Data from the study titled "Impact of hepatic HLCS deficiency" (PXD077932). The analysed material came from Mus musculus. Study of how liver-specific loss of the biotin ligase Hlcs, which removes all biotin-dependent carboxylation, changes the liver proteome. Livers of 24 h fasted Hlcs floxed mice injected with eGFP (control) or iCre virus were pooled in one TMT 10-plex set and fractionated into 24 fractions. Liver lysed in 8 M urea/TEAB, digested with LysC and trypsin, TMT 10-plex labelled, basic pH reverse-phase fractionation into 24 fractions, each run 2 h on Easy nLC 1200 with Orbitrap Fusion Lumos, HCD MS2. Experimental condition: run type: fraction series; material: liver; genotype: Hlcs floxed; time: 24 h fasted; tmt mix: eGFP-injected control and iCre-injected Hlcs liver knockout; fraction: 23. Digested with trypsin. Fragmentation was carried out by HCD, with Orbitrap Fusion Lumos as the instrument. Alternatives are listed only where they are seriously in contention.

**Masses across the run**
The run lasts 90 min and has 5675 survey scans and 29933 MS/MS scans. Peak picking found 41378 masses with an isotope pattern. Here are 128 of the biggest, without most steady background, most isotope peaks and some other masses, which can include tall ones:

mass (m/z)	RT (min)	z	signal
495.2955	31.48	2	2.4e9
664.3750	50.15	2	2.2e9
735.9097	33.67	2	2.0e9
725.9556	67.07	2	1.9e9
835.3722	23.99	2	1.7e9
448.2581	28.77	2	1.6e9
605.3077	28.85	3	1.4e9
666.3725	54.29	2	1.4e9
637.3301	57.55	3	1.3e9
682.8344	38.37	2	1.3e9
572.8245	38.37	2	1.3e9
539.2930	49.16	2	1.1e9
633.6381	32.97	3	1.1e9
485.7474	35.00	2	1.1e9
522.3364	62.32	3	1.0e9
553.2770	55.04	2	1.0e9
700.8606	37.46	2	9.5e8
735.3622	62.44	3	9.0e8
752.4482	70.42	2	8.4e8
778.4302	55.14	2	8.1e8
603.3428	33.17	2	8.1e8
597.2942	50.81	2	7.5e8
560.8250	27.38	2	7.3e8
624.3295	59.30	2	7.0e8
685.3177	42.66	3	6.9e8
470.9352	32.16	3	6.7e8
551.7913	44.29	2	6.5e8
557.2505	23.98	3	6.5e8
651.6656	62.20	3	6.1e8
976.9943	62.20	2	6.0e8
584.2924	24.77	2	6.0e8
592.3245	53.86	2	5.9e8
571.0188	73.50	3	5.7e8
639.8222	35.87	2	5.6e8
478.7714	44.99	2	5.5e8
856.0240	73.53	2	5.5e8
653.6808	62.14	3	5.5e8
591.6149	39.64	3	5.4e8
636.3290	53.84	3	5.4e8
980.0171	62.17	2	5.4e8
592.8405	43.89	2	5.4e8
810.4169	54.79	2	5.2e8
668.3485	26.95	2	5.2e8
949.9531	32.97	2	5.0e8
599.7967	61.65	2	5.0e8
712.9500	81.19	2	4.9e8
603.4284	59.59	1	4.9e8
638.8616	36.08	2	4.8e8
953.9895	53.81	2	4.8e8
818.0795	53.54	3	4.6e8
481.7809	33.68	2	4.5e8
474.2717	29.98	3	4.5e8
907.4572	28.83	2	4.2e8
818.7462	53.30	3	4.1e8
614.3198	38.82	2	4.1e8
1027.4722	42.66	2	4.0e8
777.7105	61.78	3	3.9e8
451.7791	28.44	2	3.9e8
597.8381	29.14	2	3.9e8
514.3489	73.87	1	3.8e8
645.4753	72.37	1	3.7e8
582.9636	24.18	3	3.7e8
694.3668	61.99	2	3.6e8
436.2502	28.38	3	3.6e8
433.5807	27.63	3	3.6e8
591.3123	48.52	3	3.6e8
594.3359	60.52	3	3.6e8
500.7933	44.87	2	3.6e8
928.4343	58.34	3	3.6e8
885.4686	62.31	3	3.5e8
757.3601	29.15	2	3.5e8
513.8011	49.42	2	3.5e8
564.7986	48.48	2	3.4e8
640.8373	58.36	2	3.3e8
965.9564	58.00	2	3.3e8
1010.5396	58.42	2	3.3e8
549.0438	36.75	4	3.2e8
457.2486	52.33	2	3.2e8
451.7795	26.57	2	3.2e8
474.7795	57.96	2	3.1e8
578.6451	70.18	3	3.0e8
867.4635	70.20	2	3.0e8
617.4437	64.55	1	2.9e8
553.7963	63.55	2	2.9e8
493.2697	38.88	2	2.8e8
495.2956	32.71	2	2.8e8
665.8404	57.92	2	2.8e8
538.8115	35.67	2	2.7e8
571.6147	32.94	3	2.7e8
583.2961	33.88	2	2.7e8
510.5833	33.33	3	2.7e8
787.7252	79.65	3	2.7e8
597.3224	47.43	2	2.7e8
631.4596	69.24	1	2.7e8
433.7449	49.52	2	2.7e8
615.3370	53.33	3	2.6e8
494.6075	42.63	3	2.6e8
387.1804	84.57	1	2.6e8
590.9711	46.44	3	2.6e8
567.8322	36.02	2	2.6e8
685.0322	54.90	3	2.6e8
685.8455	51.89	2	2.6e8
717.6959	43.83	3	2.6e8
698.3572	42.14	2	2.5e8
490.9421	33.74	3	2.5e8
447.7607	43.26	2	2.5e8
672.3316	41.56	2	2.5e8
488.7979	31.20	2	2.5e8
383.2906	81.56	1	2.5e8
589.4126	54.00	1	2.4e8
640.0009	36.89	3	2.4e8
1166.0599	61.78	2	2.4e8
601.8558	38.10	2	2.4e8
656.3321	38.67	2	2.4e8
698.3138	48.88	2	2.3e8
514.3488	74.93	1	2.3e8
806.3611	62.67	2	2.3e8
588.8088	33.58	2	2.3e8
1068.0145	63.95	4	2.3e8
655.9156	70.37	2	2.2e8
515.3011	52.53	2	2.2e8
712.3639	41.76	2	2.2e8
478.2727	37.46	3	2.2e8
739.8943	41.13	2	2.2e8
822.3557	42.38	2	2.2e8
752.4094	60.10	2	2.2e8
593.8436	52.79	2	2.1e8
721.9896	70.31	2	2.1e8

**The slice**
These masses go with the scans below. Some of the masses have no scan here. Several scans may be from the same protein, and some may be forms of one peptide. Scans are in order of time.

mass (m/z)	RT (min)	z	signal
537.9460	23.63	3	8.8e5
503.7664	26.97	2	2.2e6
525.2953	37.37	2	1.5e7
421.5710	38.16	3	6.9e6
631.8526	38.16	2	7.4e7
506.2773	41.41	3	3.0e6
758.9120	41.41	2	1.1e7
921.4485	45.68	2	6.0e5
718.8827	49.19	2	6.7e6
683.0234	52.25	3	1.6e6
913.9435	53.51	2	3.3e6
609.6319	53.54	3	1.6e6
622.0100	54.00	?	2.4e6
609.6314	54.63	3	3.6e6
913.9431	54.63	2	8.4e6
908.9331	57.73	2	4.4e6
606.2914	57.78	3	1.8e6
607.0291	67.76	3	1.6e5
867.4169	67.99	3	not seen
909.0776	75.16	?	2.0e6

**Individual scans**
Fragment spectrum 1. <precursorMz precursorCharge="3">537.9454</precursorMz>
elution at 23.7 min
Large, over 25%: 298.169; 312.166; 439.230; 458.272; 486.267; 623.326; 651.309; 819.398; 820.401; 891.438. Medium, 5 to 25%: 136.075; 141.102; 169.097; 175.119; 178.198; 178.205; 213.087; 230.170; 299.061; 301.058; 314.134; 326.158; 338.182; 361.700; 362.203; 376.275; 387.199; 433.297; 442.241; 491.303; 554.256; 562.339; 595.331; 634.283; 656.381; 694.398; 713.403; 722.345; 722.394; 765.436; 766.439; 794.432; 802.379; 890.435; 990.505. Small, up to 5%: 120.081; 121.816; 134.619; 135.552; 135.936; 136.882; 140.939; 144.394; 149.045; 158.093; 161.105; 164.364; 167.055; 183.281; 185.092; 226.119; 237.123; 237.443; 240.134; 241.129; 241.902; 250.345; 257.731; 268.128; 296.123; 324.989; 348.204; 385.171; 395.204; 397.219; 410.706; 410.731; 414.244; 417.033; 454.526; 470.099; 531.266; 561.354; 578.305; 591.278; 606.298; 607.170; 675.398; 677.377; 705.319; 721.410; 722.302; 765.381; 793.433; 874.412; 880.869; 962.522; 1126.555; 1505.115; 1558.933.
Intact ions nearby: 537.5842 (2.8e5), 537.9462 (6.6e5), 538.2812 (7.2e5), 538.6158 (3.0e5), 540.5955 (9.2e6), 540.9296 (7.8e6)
Peak labels: {"y1": 175.119, "y2": 338.182, "y3": 439.230, "y4": 554.256, "y5": 651.309, "y5++": 326.158, "y6": 722.345, "y7": 819.398, "y8": 890.435, "y10": 1126.555, "b3": 387.199, "b4": 486.267, "b5": 623.326, "b5++": 312.166, "b6": 722.394, "b6++": 361.700, "b7": 793.433, "b7++": 397.219, "y1-NH3": 158.093, "y5-NH3": 634.283, "y6-NH3": 705.319, "y7-NH3": 802.379, "b5-NH3": 606.298, "a4": 458.272, "a5": 595.331, "a6": 694.398, "a7": 765.436, "AP-CO internal": 141.102, "AP internal": 169.097, "PD-CO internal": 185.092, "PD internal": 213.087, "APA internal": 240.134, "PDT-H2O internal": 296.123, "PDT internal": 314.134, "APDT internal": 385.171, "imm(Y)": 136.075, "y7 isotope": 820.401}
Match: RETVHVAPAPDTYR - confident, 99%
Source protein: Ethanolamine-phosphate phospho-lyase (Etnppl, Q8BWU8)

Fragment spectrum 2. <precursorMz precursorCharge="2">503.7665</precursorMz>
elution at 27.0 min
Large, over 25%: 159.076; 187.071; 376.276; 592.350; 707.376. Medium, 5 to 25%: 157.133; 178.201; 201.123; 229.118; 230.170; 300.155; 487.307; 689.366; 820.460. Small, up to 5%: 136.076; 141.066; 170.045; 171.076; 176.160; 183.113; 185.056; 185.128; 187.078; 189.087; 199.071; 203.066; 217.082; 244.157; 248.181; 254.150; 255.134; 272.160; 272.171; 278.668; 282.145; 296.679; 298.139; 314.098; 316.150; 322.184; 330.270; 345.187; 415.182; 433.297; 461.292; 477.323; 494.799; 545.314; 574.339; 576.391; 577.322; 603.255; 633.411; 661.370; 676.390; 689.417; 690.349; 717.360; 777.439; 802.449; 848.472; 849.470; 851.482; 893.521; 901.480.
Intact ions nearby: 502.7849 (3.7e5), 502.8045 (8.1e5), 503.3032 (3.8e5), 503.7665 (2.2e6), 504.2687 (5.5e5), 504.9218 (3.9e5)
Peak labels: {"y1": 376.276, "y3": 592.350, "y4": 707.376, "y5": 820.460, "b2": 187.071, "b3": 300.155, "b4": 415.182, "y2-H2O": 487.307, "y3-H2O": 574.339, "y4-H2O": 689.366, "y4-NH3": 690.349, "y4-H2O++": 345.187, "y5-H2O": 802.449, "b3-H2O": 282.145, "a2": 159.076, "a3": 272.160, "AL-CO internal": 157.133, "DS-H2O internal": 185.056, "AL internal": 185.128, "SE-CO internal": 189.087, "SE-H2O internal": 199.071, "LD-CO internal": 201.123, "DS internal": 203.066, "SE internal": 217.082, "LD internal": 229.118, "LDS-H2O internal": 298.139, "LDS internal": 316.150, "whole tag": 230.170}
Match: DALDSEK[TMT6plex] - probable, 90%
Source protein: Protein diaphanous homolog 1 (Diaph1, O08808)

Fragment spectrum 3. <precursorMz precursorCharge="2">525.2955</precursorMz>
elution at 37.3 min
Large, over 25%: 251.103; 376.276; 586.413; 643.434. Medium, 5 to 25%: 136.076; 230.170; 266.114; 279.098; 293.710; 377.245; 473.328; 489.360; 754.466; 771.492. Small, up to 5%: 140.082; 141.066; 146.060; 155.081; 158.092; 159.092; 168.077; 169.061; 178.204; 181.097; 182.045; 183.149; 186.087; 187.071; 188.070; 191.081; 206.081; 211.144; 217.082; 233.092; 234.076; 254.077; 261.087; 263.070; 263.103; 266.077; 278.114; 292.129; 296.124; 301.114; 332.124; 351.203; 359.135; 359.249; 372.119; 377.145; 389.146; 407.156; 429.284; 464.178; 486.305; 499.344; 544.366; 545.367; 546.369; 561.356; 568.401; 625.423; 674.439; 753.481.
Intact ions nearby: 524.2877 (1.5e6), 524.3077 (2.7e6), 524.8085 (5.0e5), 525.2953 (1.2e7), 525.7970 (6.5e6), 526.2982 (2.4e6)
Peak labels: {"y1": 376.276, "y2": 489.360, "y3": 586.413, "y4": 643.434, "y5": 771.492, "b2": 279.098, "b3": 407.156, "b4": 464.178, "y1-NH3": 359.249, "y3-H2O": 568.401, "y4-H2O": 625.423, "y5-NH3": 754.466, "b2-H2O": 261.087, "b3-H2O": 389.146, "a2": 251.103, "GP internal": 155.081, "QG-CO internal": 158.092, "PL-CO internal": 183.149, "QG internal": 186.087, "PL internal": 211.144, "YQ internal": 292.129, "imm(Y)": 136.076, "whole tag": 230.170}
Match: DYQGPLK[TMT6plex] - confident, 98%
Source protein: ATP-citrate synthase (Acly, Q91V92)

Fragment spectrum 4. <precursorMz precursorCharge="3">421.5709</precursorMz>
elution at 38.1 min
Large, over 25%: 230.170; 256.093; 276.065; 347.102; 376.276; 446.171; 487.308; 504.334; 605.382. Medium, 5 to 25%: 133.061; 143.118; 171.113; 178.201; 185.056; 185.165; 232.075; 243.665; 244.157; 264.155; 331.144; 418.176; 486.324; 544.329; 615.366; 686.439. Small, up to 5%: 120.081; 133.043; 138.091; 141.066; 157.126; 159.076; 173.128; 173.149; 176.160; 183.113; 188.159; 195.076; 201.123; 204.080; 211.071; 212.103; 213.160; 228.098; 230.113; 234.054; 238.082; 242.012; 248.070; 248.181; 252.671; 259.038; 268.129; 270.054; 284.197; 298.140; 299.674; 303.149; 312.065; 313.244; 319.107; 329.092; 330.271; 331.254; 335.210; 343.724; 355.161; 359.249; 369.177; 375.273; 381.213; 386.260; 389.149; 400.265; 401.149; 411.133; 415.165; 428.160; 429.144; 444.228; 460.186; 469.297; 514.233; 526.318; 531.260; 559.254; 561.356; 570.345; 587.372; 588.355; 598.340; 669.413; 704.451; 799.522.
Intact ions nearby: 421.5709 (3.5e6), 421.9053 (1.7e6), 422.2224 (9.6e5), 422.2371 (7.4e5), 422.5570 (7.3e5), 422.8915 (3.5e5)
Peak labels: {"y1": 376.276, "y2": 504.334, "y2++": 252.671, "y3": 605.382, "y4": 704.451, "b2": 276.065, "b3": 347.102, "b4": 446.171, "b5": 559.254, "y1-NH3": 359.249, "y2-H2O": 486.324, "y2-NH3": 487.308, "y2-NH3++": 244.157, "y3-H2O": 587.372, "y3-NH3": 588.355, "y4-H2O": 686.439, "y4-H2O++": 343.724, "y5-H2O": 799.522, "y5-H2O++": 400.265, "b3-H2O": 329.092, "b4-H2O": 428.160, "a2": 248.070, "a3": 319.107, "a4": 418.176, "a5": 531.260, "AV-CO internal": 143.118, "AV internal": 171.113, "VT-CO internal": 173.128, "VT-H2O internal": 183.113, "VI-CO internal": 185.165, "VT internal": 201.123, "C[Carbamidomethyl]A-CO internal": 204.080, "TQ-H2O internal": 212.103, "VI internal": 213.160, "TQ internal": 230.113, "C[Carbamidomethyl]A internal": 232.075, "AVI internal": 284.197, "C[Carbamidomethyl]AV internal": 331.144, "C[Carbamidomethyl]AVI internal": 444.228, "imm(C(cam))": 133.043, "whole tag": 230.170}
Match: DC[Carbamidomethyl]AVIVTQK[TMT6plex] - confident, 99%
Source protein: Proteasome subunit alpha type-6 (Psma6, Q9QUM9)

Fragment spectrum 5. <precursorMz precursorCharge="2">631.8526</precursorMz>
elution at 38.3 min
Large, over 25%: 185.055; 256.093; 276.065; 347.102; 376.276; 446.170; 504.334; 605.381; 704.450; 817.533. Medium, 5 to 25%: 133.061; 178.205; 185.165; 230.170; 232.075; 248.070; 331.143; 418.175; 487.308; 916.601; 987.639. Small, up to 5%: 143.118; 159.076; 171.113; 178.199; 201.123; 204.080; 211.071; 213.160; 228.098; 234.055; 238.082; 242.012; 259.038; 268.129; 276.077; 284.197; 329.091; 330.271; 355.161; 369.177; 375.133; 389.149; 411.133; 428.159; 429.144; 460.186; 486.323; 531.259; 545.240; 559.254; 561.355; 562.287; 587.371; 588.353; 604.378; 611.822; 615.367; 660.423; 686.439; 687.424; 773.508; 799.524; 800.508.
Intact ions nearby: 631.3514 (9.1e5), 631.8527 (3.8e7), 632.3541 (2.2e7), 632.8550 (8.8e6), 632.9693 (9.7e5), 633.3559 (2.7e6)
Same neutral mass as scan 4, in a different charge state and at about the same time. Shared peaks include that scan's b2, b3, b4, b5, y1, y2, y3 and y4.
Peak labels: {"y1": 376.276, "y2": 504.334, "y3": 605.381, "y4": 704.450, "y5": 817.533, "y6": 916.601, "y7": 987.639, "b2": 276.065, "b3": 347.102, "b4": 446.170, "b5": 559.254, "y2-H2O": 486.323, "y2-NH3": 487.308, "y3-H2O": 587.371, "y3-NH3": 588.353, "y4-H2O": 686.439, "y4-NH3": 687.424, "y5-H2O": 799.524, "y5-NH3": 800.508, "b3-H2O": 329.091, "b4-H2O": 428.159, "a2": 248.070, "a4": 418.175, "a5": 531.259, "AV-CO internal": 143.118, "AV internal": 171.113, "VI-CO internal": 185.165, "VT internal": 201.123, "C[Carbamidomethyl]A-CO internal": 204.080, "VI internal": 213.160, "C[Carbamidomethyl]A internal": 232.075, "AVI internal": 284.197, "C[Carbamidomethyl]AV internal": 331.143, "whole tag": 230.170}
Match: DC[Carbamidomethyl]AVIVTQK[TMT6plex] - confident, 99%
Source protein: Proteasome subunit alpha type-6 (Psma6, Q9QUM9)

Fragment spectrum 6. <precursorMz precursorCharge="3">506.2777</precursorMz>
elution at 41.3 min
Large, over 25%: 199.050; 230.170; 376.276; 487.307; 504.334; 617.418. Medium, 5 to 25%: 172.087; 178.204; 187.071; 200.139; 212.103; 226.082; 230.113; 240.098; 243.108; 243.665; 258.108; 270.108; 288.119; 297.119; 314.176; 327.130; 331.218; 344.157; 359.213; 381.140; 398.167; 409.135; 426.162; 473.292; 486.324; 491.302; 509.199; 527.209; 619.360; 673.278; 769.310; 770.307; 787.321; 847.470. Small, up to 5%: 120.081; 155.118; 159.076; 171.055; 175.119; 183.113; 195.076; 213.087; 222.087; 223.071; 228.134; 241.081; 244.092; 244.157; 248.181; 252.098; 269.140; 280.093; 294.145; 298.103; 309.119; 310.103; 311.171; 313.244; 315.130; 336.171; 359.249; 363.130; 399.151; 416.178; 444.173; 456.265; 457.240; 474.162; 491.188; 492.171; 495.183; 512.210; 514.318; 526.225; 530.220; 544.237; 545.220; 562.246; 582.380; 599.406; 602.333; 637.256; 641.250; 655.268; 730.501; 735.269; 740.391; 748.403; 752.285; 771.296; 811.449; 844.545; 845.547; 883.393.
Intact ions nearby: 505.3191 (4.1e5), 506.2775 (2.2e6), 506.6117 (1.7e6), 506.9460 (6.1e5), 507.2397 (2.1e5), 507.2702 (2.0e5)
Peak labels: {"y1": 376.276, "y2": 504.334, "y3": 617.418, "y4": 730.501, "y5": 844.545, "b2": 258.108, "b3": 315.130, "b4": 444.173, "b5": 545.220, "b6": 673.278, "b7": 787.321, "y1-NH3": 359.249, "y2-H2O": 486.324, "y2-NH3": 487.307, "y2-NH3++": 244.157, "y3-H2O": 599.406, "b2-H2O": 240.098, "b2-NH3": 241.081, "b3-H2O": 297.119, "b3-NH3": 298.103, "b4-H2O": 426.162, "b5-H2O": 527.209, "b6-H2O": 655.268, "b7-H2O": 769.310, "a2": 230.113, "a4": 416.178, "GE-CO internal": 159.076, "GE internal": 187.071, "NI-CO internal": 200.139, "NI internal": 228.134, "QN internal": 243.108, "GET-H2O internal": 270.108, "GET internal": 288.119, "TQN internal": 344.157, "TQNI internal": 457.240, "whole tag": 230.170}
Match: EQGETQNILQK[TMT6plex] - confident, 99%
Source protein: Plasma kallikrein (Klkb1, P26262)

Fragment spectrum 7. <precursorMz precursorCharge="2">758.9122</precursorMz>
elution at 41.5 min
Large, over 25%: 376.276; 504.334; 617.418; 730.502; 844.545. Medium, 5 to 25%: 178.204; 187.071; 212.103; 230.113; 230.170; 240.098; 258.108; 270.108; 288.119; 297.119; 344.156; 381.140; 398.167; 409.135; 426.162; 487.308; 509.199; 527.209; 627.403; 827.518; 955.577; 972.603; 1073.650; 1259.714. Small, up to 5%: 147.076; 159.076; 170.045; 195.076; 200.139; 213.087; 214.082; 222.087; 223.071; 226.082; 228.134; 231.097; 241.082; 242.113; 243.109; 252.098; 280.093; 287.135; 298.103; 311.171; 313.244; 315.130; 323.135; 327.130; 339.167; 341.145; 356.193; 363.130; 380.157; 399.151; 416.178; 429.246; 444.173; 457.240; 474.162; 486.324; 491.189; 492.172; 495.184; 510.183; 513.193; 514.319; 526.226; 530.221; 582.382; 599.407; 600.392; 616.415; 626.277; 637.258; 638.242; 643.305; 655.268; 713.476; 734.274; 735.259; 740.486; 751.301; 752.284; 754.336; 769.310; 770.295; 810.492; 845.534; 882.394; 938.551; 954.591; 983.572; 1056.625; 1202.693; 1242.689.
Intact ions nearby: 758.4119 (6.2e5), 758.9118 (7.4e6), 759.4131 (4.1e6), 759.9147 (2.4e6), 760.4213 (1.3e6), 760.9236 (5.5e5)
Same neutral mass as scan 6, in a different charge state and at about the same time. Recurring here: scan 6's b2, b3, b4, y1, y2, y3, y4 and y5.
Peak labels: {"y1": 376.276, "y2": 504.334, "y3": 617.418, "y4": 730.502, "y5": 844.545, "y6": 972.603, "y7": 1073.650, "y8": 1202.693, "y9": 1259.714, "b2": 258.108, "b3": 315.130, "b4": 444.173, "y2-H2O": 486.324, "y2-NH3": 487.308, "y3-H2O": 599.407, "y3-NH3": 600.392, "y4-NH3": 713.476, "y5-NH3": 827.518, "y6-NH3": 955.577, "y7-NH3": 1056.625, "y9-NH3": 1242.689, "b2-H2O": 240.098, "b2-NH3": 241.082, "b3-H2O": 297.119, "b3-NH3": 298.103, "b4-H2O": 426.162, "b5-H2O": 527.209, "b6-H2O": 655.268, "b7-H2O": 769.310, "b7-NH3": 770.295, "b8-H2O": 882.394, "a2": 230.113, "a3": 287.135, "a4": 416.178, "GE-CO internal": 159.076, "GE internal": 187.071, "NI-CO internal": 200.139, "ET-H2O internal": 213.087, "NI internal": 228.134, "ET internal": 231.097, "QN internal": 243.109, "GET-H2O internal": 270.108, "GET internal": 288.119, "TQN internal": 344.156, "QNI internal": 356.193, "TQNI internal": 457.240, "whole tag": 230.170}
Match: EQGETQNILQK[TMT6plex] - confident, 99%
Source protein: Plasma kallikrein (Klkb1, P26262)

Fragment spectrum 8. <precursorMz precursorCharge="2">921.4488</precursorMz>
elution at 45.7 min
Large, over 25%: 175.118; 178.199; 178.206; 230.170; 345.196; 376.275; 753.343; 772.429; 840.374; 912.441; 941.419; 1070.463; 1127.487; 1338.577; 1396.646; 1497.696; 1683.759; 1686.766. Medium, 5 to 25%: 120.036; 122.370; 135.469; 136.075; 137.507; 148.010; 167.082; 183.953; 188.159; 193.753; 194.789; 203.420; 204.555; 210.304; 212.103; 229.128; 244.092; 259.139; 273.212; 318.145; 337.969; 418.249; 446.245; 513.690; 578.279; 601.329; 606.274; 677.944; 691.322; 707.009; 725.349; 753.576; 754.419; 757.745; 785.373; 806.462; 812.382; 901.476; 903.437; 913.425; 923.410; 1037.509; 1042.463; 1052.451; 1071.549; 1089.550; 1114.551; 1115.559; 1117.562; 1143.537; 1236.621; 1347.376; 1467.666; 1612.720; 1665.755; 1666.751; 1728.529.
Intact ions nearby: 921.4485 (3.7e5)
Peak labels: {"y1": 175.118, "y7": 772.429, "y8": 901.476, "y10": 1089.550, "y11": 1236.621, "y12": 1396.646, "y13": 1497.696, "b1": 345.196, "b2": 446.245, "b3": 606.274, "b4": 753.343, "b5": 840.374, "b6": 941.419, "b7": 1070.463, "b8": 1127.487, "b11": 1467.666, "y2-NH3": 259.139, "y7-H2O": 754.419, "y10-H2O": 1071.549, "b6-H2O": 923.410, "b7-H2O": 1052.451, "a2": 418.249, "a3": 578.279, "a4": 725.349, "a5": 812.382, "a6": 913.425, "a7": 1042.463, "p-H2O++": 912.441, "whole tag": 230.170}
Match: [TMT6plex]-DTC[Carbamidomethyl]FSTEGP[Oxidation]NLVTR - possible, 55%
Source protein: Albumin (Alb, P07724), if the peptide is right

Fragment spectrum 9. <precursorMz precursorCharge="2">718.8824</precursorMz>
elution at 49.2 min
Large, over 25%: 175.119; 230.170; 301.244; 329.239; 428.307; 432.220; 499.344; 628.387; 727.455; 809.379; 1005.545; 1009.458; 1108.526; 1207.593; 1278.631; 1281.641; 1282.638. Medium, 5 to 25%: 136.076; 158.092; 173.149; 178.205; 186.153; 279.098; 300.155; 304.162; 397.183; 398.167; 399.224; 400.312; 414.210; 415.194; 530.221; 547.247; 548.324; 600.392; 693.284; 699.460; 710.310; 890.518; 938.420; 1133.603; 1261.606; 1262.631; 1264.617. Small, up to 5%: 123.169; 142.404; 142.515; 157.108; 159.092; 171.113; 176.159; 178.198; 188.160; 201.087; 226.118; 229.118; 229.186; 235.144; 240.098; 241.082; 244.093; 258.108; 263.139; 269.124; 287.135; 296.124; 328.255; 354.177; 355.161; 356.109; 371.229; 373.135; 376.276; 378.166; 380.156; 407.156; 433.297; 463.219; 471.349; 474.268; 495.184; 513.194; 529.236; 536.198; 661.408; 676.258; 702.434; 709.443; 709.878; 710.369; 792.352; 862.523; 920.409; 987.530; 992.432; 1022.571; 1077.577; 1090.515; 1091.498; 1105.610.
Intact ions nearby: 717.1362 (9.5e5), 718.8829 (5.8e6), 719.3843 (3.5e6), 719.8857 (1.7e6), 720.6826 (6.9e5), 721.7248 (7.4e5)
Peak labels: {"y1": 175.119, "y2": 304.162, "y3": 432.220, "y4": 547.247, "y5": 710.310, "y6": 809.379, "y7": 938.420, "y8": 1009.458, "y9": 1108.526, "b1": 329.239, "b2": 428.307, "b3": 499.344, "b4": 628.387, "b5": 727.455, "b6": 890.518, "b7": 1005.545, "b8": 1133.603, "y1-H2O": 157.108, "y1-NH3": 158.092, "y2-NH3": 287.135, "y3-H2O": 414.210, "y3-NH3": 415.194, "y4-H2O": 529.236, "y4-NH3": 530.221, "y5-NH3": 693.284, "y6-NH3": 792.352, "y7-H2O": 920.409, "y8-NH3": 992.432, "y9-H2O": 1090.515, "y9-NH3": 1091.498, "b5-H2O": 709.443, "b7-H2O": 987.530, "a1": 301.244, "a2": 400.312, "a3": 471.349, "a4": 600.392, "a5": 699.460, "a6": 862.523, "a8": 1105.610, "p-H2O++": 709.878, "p-NH3++": 710.369, "VA internal": 171.113, "AE internal": 201.087, "EV internal": 229.118, "VY-CO internal": 235.144, "QE-H2O internal": 240.098, "DQ internal": 244.093, "QE internal": 258.108, "VY internal": 263.139, "YD internal": 279.098, "VAE internal": 300.155, "DQE internal": 373.135, "VYD internal": 378.166, "VAEV internal": 399.224, "YDQ internal": 407.156, "AEVY internal": 463.219, "YDQE internal": 536.198, "imm(Y)": 136.076, "whole tag": 230.170}
Match: [TMT6plex]-VVAEVYDQER - confident, 99%
Source protein: Poly(U)-binding-splicing factor PUF60 (Puf60, Q3UEB3)

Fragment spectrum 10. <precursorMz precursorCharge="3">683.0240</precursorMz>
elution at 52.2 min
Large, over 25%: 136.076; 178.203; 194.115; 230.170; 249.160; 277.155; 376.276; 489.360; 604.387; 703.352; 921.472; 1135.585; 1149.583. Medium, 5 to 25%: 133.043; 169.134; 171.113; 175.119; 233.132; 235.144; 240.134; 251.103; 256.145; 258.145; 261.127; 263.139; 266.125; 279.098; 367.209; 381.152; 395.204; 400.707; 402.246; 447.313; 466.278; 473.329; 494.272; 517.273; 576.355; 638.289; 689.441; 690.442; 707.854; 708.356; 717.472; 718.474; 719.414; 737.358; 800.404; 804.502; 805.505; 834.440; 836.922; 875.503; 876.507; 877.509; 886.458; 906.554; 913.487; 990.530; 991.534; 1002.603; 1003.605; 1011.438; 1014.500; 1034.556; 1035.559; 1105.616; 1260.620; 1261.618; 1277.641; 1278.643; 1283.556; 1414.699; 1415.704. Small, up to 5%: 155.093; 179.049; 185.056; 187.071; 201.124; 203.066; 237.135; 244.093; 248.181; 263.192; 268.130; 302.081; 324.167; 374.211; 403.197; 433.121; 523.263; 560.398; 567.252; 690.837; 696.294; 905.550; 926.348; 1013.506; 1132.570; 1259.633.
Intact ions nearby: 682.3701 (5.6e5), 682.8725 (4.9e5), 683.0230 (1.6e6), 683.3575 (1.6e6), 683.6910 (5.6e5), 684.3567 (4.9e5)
Peak labels: {"y1": 376.276, "y2": 489.360, "y3": 604.387, "y4": 719.414, "y5": 834.440, "y6": 921.472, "y7": 1034.556, "y8": 1149.583, "y9": 1277.641, "y10": 1414.699, "y10++": 707.854, "b2": 277.155, "b9": 1013.506, "y9-H2O": 1259.633, "y9-NH3": 1260.620, "a2": 249.160, "VA internal": 171.113, "SD-H2O internal": 185.056, "LS internal": 201.124, "SD internal": 203.066, "YV-CO internal": 235.144, "VH internal": 237.135, "VAS-H2O internal": 240.134, "QD internal": 244.093, "VAS internal": 258.145, "YV internal": 263.139, "HQ internal": 266.125, "SVH internal": 324.167, "HQD internal": 381.152, "ASVH internal": 395.204, "SDDD internal": 433.121, "imm(Y)": 136.076, "whole tag": 230.170, "y7 isotope": 1035.559, "y9-NH3 isotope": 1261.618, "y9 isotope": 1278.643}
Match: IYVASVHQDLSDDDIK[TMT6plex] - confident, 99%
Source protein: Poly(U)-binding-splicing factor PUF60 (Puf60, Q3UEB3)

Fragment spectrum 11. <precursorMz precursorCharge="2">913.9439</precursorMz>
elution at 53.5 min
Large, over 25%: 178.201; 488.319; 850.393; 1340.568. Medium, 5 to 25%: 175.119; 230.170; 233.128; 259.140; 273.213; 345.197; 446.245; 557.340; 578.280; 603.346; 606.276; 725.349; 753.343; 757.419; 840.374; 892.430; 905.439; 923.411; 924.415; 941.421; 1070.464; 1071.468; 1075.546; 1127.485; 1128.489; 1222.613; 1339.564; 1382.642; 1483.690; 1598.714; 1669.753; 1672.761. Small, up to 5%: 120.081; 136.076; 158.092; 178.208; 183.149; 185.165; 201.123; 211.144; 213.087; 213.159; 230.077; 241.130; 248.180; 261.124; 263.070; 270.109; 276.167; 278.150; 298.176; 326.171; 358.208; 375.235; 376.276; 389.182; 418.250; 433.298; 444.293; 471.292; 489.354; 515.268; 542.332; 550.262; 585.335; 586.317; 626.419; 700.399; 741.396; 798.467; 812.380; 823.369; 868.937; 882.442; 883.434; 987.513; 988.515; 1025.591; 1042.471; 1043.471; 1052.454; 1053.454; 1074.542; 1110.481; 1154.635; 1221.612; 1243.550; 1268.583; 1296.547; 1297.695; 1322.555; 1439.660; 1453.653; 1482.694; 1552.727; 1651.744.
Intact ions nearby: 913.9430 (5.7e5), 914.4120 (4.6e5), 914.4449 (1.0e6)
Peak labels: {"y1": 175.119, "y2": 276.167, "y3": 375.235, "y4": 488.319, "y5": 603.346, "y6": 700.399, "y7": 757.419, "y9": 987.513, "y10": 1074.542, "y11": 1221.612, "y13": 1482.694, "b1": 345.197, "b2": 446.245, "b3": 606.276, "b4": 753.343, "b5": 840.374, "b6": 941.421, "b7": 1070.464, "b8": 1127.485, "b10": 1339.564, "y1-NH3": 158.092, "y2-NH3": 259.140, "y3-NH3": 358.208, "y4-NH3": 471.292, "y5-H2O": 585.335, "y5-NH3": 586.317, "b6-H2O": 923.411, "b7-H2O": 1052.454, "a2": 418.250, "a3": 578.280, "a4": 725.349, "a5": 812.380, "a7": 1042.471, "LV-CO internal": 185.165, "VT internal": 201.123, "PN[Deamidated] internal": 213.087, "LV internal": 213.159, "GPN[Deamidated] internal": 270.109, "PN[Deamidated]L internal": 326.171, "imm(F)": 120.081, "whole tag": 230.170, "b6-H2O isotope": 924.415, "a7 isotope": 1043.471, "b7-H2O isotope": 1053.454, "b7 isotope": 1071.468}
Match: [TMT6plex]-DTC[Carbamidomethyl]FSTEGPN[Deamidated]LVTR - confident, 99%
Source protein: Albumin (Alb, P07724)

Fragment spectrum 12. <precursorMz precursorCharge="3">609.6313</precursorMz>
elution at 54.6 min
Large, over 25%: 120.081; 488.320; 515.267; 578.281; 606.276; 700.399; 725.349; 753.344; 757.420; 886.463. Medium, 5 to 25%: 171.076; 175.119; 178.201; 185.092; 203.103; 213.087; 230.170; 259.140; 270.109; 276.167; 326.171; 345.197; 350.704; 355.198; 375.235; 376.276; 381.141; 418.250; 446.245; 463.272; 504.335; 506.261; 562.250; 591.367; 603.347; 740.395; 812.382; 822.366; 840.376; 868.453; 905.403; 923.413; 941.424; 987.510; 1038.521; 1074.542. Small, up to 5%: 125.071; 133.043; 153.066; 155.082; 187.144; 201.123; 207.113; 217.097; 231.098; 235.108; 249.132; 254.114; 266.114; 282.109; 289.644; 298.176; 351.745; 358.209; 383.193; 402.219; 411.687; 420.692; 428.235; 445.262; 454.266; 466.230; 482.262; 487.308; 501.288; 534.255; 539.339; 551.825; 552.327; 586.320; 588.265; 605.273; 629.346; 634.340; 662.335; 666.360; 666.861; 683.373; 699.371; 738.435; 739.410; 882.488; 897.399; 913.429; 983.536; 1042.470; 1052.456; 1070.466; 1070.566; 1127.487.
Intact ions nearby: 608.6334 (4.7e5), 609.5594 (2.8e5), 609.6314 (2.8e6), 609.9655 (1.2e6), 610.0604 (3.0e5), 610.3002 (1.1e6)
Same neutral mass as scan 11, in a different charge state. The peaks in common include that scan's y2, y3, y4, y5, y6, y7, y9 and y10.
Peak labels: {"y1": 175.119, "y2": 276.167, "y3": 375.235, "y4": 488.320, "y5": 603.347, "y6": 700.399, "y6++": 350.704, "y7": 757.420, "y8": 886.463, "y9": 987.510, "y10": 1074.542, "b1": 345.197, "b2": 446.245, "b3": 606.276, "b4": 753.344, "b5": 840.376, "b6": 941.424, "b7": 1070.466, "b8": 1127.487, "y2-NH3": 259.140, "y3-NH3": 358.209, "y5-NH3": 586.320, "y6-NH3": 683.373, "y7-H2O": 739.410, "y7-NH3": 740.395, "y8-H2O": 868.453, "b2-H2O": 428.235, "b3-H2O": 588.265, "b5-H2O": 822.366, "b6-H2O": 923.413, "b7-H2O": 1052.456, "a2": 418.250, "a3": 578.281, "a4": 725.349, "a5": 812.382, "a6": 913.429, "a7": 1042.470, "GP internal": 155.082, "PN[Deamidated]-CO internal": 185.092, "VT internal": 201.123, "TE-CO internal": 203.103, "FS-CO internal": 207.113, "PN[Deamidated] internal": 213.087, "FS-H2O internal": 217.097, "TE internal": 231.098, "FS internal": 235.108, "GPN[Deamidated] internal": 270.109, "PN[Deamidated]L internal": 326.171, "GPN[Deamidated]L internal": 383.193, "imm(F)": 120.081, "imm(C(cam))": 133.043, "whole tag": 230.170}
Match: [TMT6plex]-DTC[Carbamidomethyl]FSTEGPN[Deamidated]LVTR - confident, 99%
Source protein: Albumin (Alb, P07724)

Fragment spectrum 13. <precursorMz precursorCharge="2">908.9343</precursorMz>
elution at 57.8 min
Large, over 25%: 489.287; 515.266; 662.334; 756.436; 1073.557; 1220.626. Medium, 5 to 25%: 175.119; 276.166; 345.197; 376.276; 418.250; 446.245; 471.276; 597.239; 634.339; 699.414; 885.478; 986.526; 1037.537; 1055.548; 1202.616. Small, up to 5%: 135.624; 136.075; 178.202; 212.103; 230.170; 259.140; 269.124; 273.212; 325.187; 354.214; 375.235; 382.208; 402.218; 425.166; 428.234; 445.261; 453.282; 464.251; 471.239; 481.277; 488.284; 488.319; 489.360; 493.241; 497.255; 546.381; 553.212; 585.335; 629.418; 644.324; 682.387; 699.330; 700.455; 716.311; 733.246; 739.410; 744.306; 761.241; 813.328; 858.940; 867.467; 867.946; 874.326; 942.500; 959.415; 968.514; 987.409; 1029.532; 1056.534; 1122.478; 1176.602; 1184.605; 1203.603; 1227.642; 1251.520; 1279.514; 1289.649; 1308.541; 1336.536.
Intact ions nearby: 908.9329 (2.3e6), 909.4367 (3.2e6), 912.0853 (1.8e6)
Compared with scan 12, this peptide measures about 10.02 Da lighter. The peaks in common include scan 12's b1, b2, y1, y2, y3 and y4.
Peak labels: {"y1": 175.119, "y2": 276.166, "y3": 375.235, "y4": 488.319, "y6": 699.414, "y7": 756.436, "y8": 885.478, "y9": 986.526, "y10": 1073.557, "y11": 1220.626, "b1": 345.197, "b2": 446.245, "b3": 597.239, "b4": 744.306, "y2-NH3": 259.140, "y5-NH3": 585.335, "y6-NH3": 682.387, "y7-NH3": 739.410, "y8-H2O": 867.467, "y9-H2O": 968.514, "y10-H2O": 1055.548, "y10-NH3": 1056.534, "y11-H2O": 1202.616, "y11-NH3": 1203.603, "b2-H2O": 428.234, "b5-H2O": 813.328, "a2": 418.250, "a4": 716.311, "PN internal": 212.103, "GPN internal": 269.124, "PNL internal": 325.187, "GPNL internal": 382.208, "whole tag": 230.170}
Match: [TMT6plex]-DTC[Trioxidation]FSTEGPNLVTR - probable, 90%
Source protein: Albumin (Alb, P07724)

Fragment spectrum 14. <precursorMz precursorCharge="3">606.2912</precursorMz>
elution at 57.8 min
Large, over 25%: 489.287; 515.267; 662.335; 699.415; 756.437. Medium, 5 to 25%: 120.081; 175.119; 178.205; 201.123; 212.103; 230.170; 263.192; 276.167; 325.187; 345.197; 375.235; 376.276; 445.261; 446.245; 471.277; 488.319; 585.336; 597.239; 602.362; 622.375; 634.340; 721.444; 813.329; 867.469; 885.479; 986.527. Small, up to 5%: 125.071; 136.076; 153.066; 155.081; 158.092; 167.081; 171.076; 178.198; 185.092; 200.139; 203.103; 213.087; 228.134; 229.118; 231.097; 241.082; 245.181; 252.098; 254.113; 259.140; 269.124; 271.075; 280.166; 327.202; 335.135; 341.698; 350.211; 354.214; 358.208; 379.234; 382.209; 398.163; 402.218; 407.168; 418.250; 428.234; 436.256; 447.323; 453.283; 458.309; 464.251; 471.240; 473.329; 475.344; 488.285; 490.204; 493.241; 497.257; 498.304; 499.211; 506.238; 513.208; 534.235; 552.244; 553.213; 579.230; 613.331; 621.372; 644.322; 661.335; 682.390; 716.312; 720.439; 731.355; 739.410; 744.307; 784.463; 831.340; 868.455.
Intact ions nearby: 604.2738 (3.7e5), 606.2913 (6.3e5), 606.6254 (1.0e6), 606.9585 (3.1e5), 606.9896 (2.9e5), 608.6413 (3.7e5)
The same neutral mass as scan 13, in a different charge state and at about the same time. Shared peaks include that scan's y1, y2, y3, y4, y6, y7, y8 and y9.
Peak labels: {"y1": 175.119, "y2": 276.167, "y3": 375.235, "y4": 488.319, "y5": 602.362, "y6": 699.415, "y6++": 350.211, "y7": 756.437, "y8": 885.479, "y9": 986.527, "b1": 345.197, "b2": 446.245, "b3": 597.239, "b4": 744.307, "b5": 831.340, "y1-NH3": 158.092, "y2-NH3": 259.140, "y3-NH3": 358.208, "y5-NH3": 585.336, "y6-NH3": 682.390, "y6-NH3++": 341.698, "y7-NH3": 739.410, "y8-H2O": 867.469, "y8-NH3": 868.455, "b2-H2O": 428.234, "b3-H2O": 579.230, "b5-H2O": 813.329, "a2": 418.250, "a4": 716.312, "GP internal": 155.081, "NL-CO internal": 200.139, "VT internal": 201.123, "TE-CO internal": 203.103, "PN internal": 212.103, "TE-H2O internal": 213.087, "NL internal": 228.134, "TE internal": 231.097, "GPN internal": 269.124, "PNL internal": 325.187, "NLV internal": 327.202, "GPNL internal": 382.209, "imm(F)": 120.081, "whole tag": 230.170}
Match: [TMT6plex]-DTC[Trioxidation]FSTEGPNLVTR - probable, 90%
Source protein: Albumin (Alb, P07724)

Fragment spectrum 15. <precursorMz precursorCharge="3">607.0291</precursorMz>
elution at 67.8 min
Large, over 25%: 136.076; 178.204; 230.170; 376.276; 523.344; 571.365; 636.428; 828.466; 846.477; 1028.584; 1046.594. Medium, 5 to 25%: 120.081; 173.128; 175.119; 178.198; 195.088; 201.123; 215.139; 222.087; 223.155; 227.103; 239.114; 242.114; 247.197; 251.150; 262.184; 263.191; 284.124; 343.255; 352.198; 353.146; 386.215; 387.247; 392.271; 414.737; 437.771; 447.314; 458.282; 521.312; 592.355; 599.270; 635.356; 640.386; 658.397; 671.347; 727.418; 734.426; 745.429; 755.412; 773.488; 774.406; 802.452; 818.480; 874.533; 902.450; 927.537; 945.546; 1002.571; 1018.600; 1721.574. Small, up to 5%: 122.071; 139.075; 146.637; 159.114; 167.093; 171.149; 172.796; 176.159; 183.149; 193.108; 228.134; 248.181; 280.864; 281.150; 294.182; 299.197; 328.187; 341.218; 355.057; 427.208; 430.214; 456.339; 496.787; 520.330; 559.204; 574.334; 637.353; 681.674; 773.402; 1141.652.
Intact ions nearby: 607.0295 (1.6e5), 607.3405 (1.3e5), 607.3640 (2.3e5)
Peak labels: {"y1": 376.276, "y2": 523.344, "y3": 636.428, "y4": 773.488, "y4++": 387.247, "y5": 874.533, "y5++": 437.771, "b1": 343.255, "b2": 456.339, "b3": 571.365, "b4": 658.397, "b5": 745.429, "b6": 846.477, "b7": 945.546, "b8": 1046.594, "b4-H2O": 640.386, "b5-H2O": 727.418, "b6-H2O": 828.466, "b7-H2O": 927.537, "b8-H2O": 1028.584, "a6": 818.480, "a8": 1018.600, "TV-CO internal": 173.128, "TV internal": 201.123, "HL-CO internal": 223.155, "TH internal": 239.114, "HL internal": 251.150, "THL internal": 352.198, "imm(F)": 120.081, "whole tag": 230.170}
Match: [TMT6plex]-LLDSSTVTHLFK[TMT6plex] - confident, 99%
Source protein: Proteasome subunit alpha type-6 (Psma6, Q9QUM9)

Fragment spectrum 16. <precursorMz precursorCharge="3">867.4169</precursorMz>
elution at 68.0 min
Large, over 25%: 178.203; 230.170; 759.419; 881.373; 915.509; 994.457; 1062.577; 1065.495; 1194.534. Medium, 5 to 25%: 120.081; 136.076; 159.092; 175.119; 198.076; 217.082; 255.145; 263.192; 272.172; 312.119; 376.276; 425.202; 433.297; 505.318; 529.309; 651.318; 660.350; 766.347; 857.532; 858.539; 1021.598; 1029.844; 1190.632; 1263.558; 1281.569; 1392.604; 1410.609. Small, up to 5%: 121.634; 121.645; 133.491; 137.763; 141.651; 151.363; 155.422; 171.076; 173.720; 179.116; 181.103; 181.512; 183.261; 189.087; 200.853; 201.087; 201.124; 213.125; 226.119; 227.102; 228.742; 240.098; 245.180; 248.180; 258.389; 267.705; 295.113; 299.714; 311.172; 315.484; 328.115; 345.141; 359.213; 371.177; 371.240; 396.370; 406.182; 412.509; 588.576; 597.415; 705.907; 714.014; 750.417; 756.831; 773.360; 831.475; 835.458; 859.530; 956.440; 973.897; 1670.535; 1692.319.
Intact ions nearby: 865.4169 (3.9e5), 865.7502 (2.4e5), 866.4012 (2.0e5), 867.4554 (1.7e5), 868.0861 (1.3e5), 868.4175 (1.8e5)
Peak labels: {"y1": 175.119, "y2": 272.172, "y3": 371.240, "y5": 529.309, "y6": 660.350, "y7": 759.419, "y9": 915.509, "y10": 1062.577, "y11": 1190.632, "b1": 359.213, "b3": 651.318, "b4": 766.347, "b5": 881.373, "b6": 994.457, "b7": 1065.495, "b8": 1194.534, "b9": 1281.569, "b10": 1410.609, "y2-NH3": 255.145, "b9-H2O": 1263.558, "b10-H2O": 1392.604, "ES-CO internal": 189.087, "AE internal": 201.087, "TV internal": 201.124, "ES internal": 217.082, "SEQ internal": 345.141, "imm(F)": 120.081, "imm(Y)": 136.076, "whole tag": 230.170}
Match: [TMT6plex]-EEYDDLAESEQFGVVMGTVPR - confident, 99%
Source protein: Protein diaphanous homolog 1 (Diaph1, O08808)

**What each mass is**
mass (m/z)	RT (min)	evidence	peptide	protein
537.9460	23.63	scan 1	RETVHVAPAPDTYR	Etnppl
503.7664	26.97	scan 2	DALDSEK[TMT6plex]	Diaph1
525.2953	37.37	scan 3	DYQGPLK[TMT6plex]	Acly
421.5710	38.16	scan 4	DC[Carbamidomethyl]AVIVTQK[TMT6plex]	Psma6
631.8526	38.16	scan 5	DC[Carbamidomethyl]AVIVTQK[TMT6plex]	Psma6
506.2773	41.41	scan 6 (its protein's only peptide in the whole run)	EQGETQNILQK[TMT6plex]	Klkb1 (rests on one peptide)
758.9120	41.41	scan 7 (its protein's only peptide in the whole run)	EQGETQNILQK[TMT6plex]	Klkb1 (rests on one peptide)
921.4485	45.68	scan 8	[TMT6plex]-DTC[Carbamidomethyl]FSTEGP[Oxidation]NLVTR (uncertain)	Alb, if the peptide is right
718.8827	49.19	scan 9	[TMT6plex]-VVAEVYDQER	Puf60
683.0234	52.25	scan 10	IYVASVHQDLSDDDIK[TMT6plex]	Puf60
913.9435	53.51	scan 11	[TMT6plex]-DTC[Carbamidomethyl]FSTEGPN[Deamidated]LVTR	Alb
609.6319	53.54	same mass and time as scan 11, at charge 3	[TMT6plex]-DTC[Carbamidomethyl]FSTEGPN[Deamidated]LVTR	Alb
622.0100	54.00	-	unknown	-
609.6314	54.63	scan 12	[TMT6plex]-DTC[Carbamidomethyl]FSTEGPN[Deamidated]LVTR	Alb
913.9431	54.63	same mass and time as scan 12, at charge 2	[TMT6plex]-DTC[Carbamidomethyl]FSTEGPN[Deamidated]LVTR	Alb
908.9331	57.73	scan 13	[TMT6plex]-DTC[Trioxidation]FSTEGPNLVTR	Alb
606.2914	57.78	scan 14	[TMT6plex]-DTC[Trioxidation]FSTEGPNLVTR	Alb
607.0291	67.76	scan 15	[TMT6plex]-LLDSSTVTHLFK[TMT6plex]	Psma6
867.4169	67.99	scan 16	[TMT6plex]-EEYDDLAESEQFGVVMGTVPR	Diaph1
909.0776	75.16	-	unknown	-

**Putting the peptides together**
- Scans 2 and 16: 2 peptides of Protein diaphanous homolog 1 (Diaph1, O08808). These scans cover residues 512-518 and 895-915 of its 1255 residues.
- Scans 4, 5 and 15: 2 peptides of Proteasome subunit alpha type-6 (Psma6, Q9QUM9). These scans cover residues 46-54 and 60-71 of its 246 residues.
- Scans 9 and 10: 2 peptides of Poly(U)-binding-splicing factor PUF60 (Puf60, Q3UEB3). These scans cover residues 233-248 and 547-556 of its 564 residues.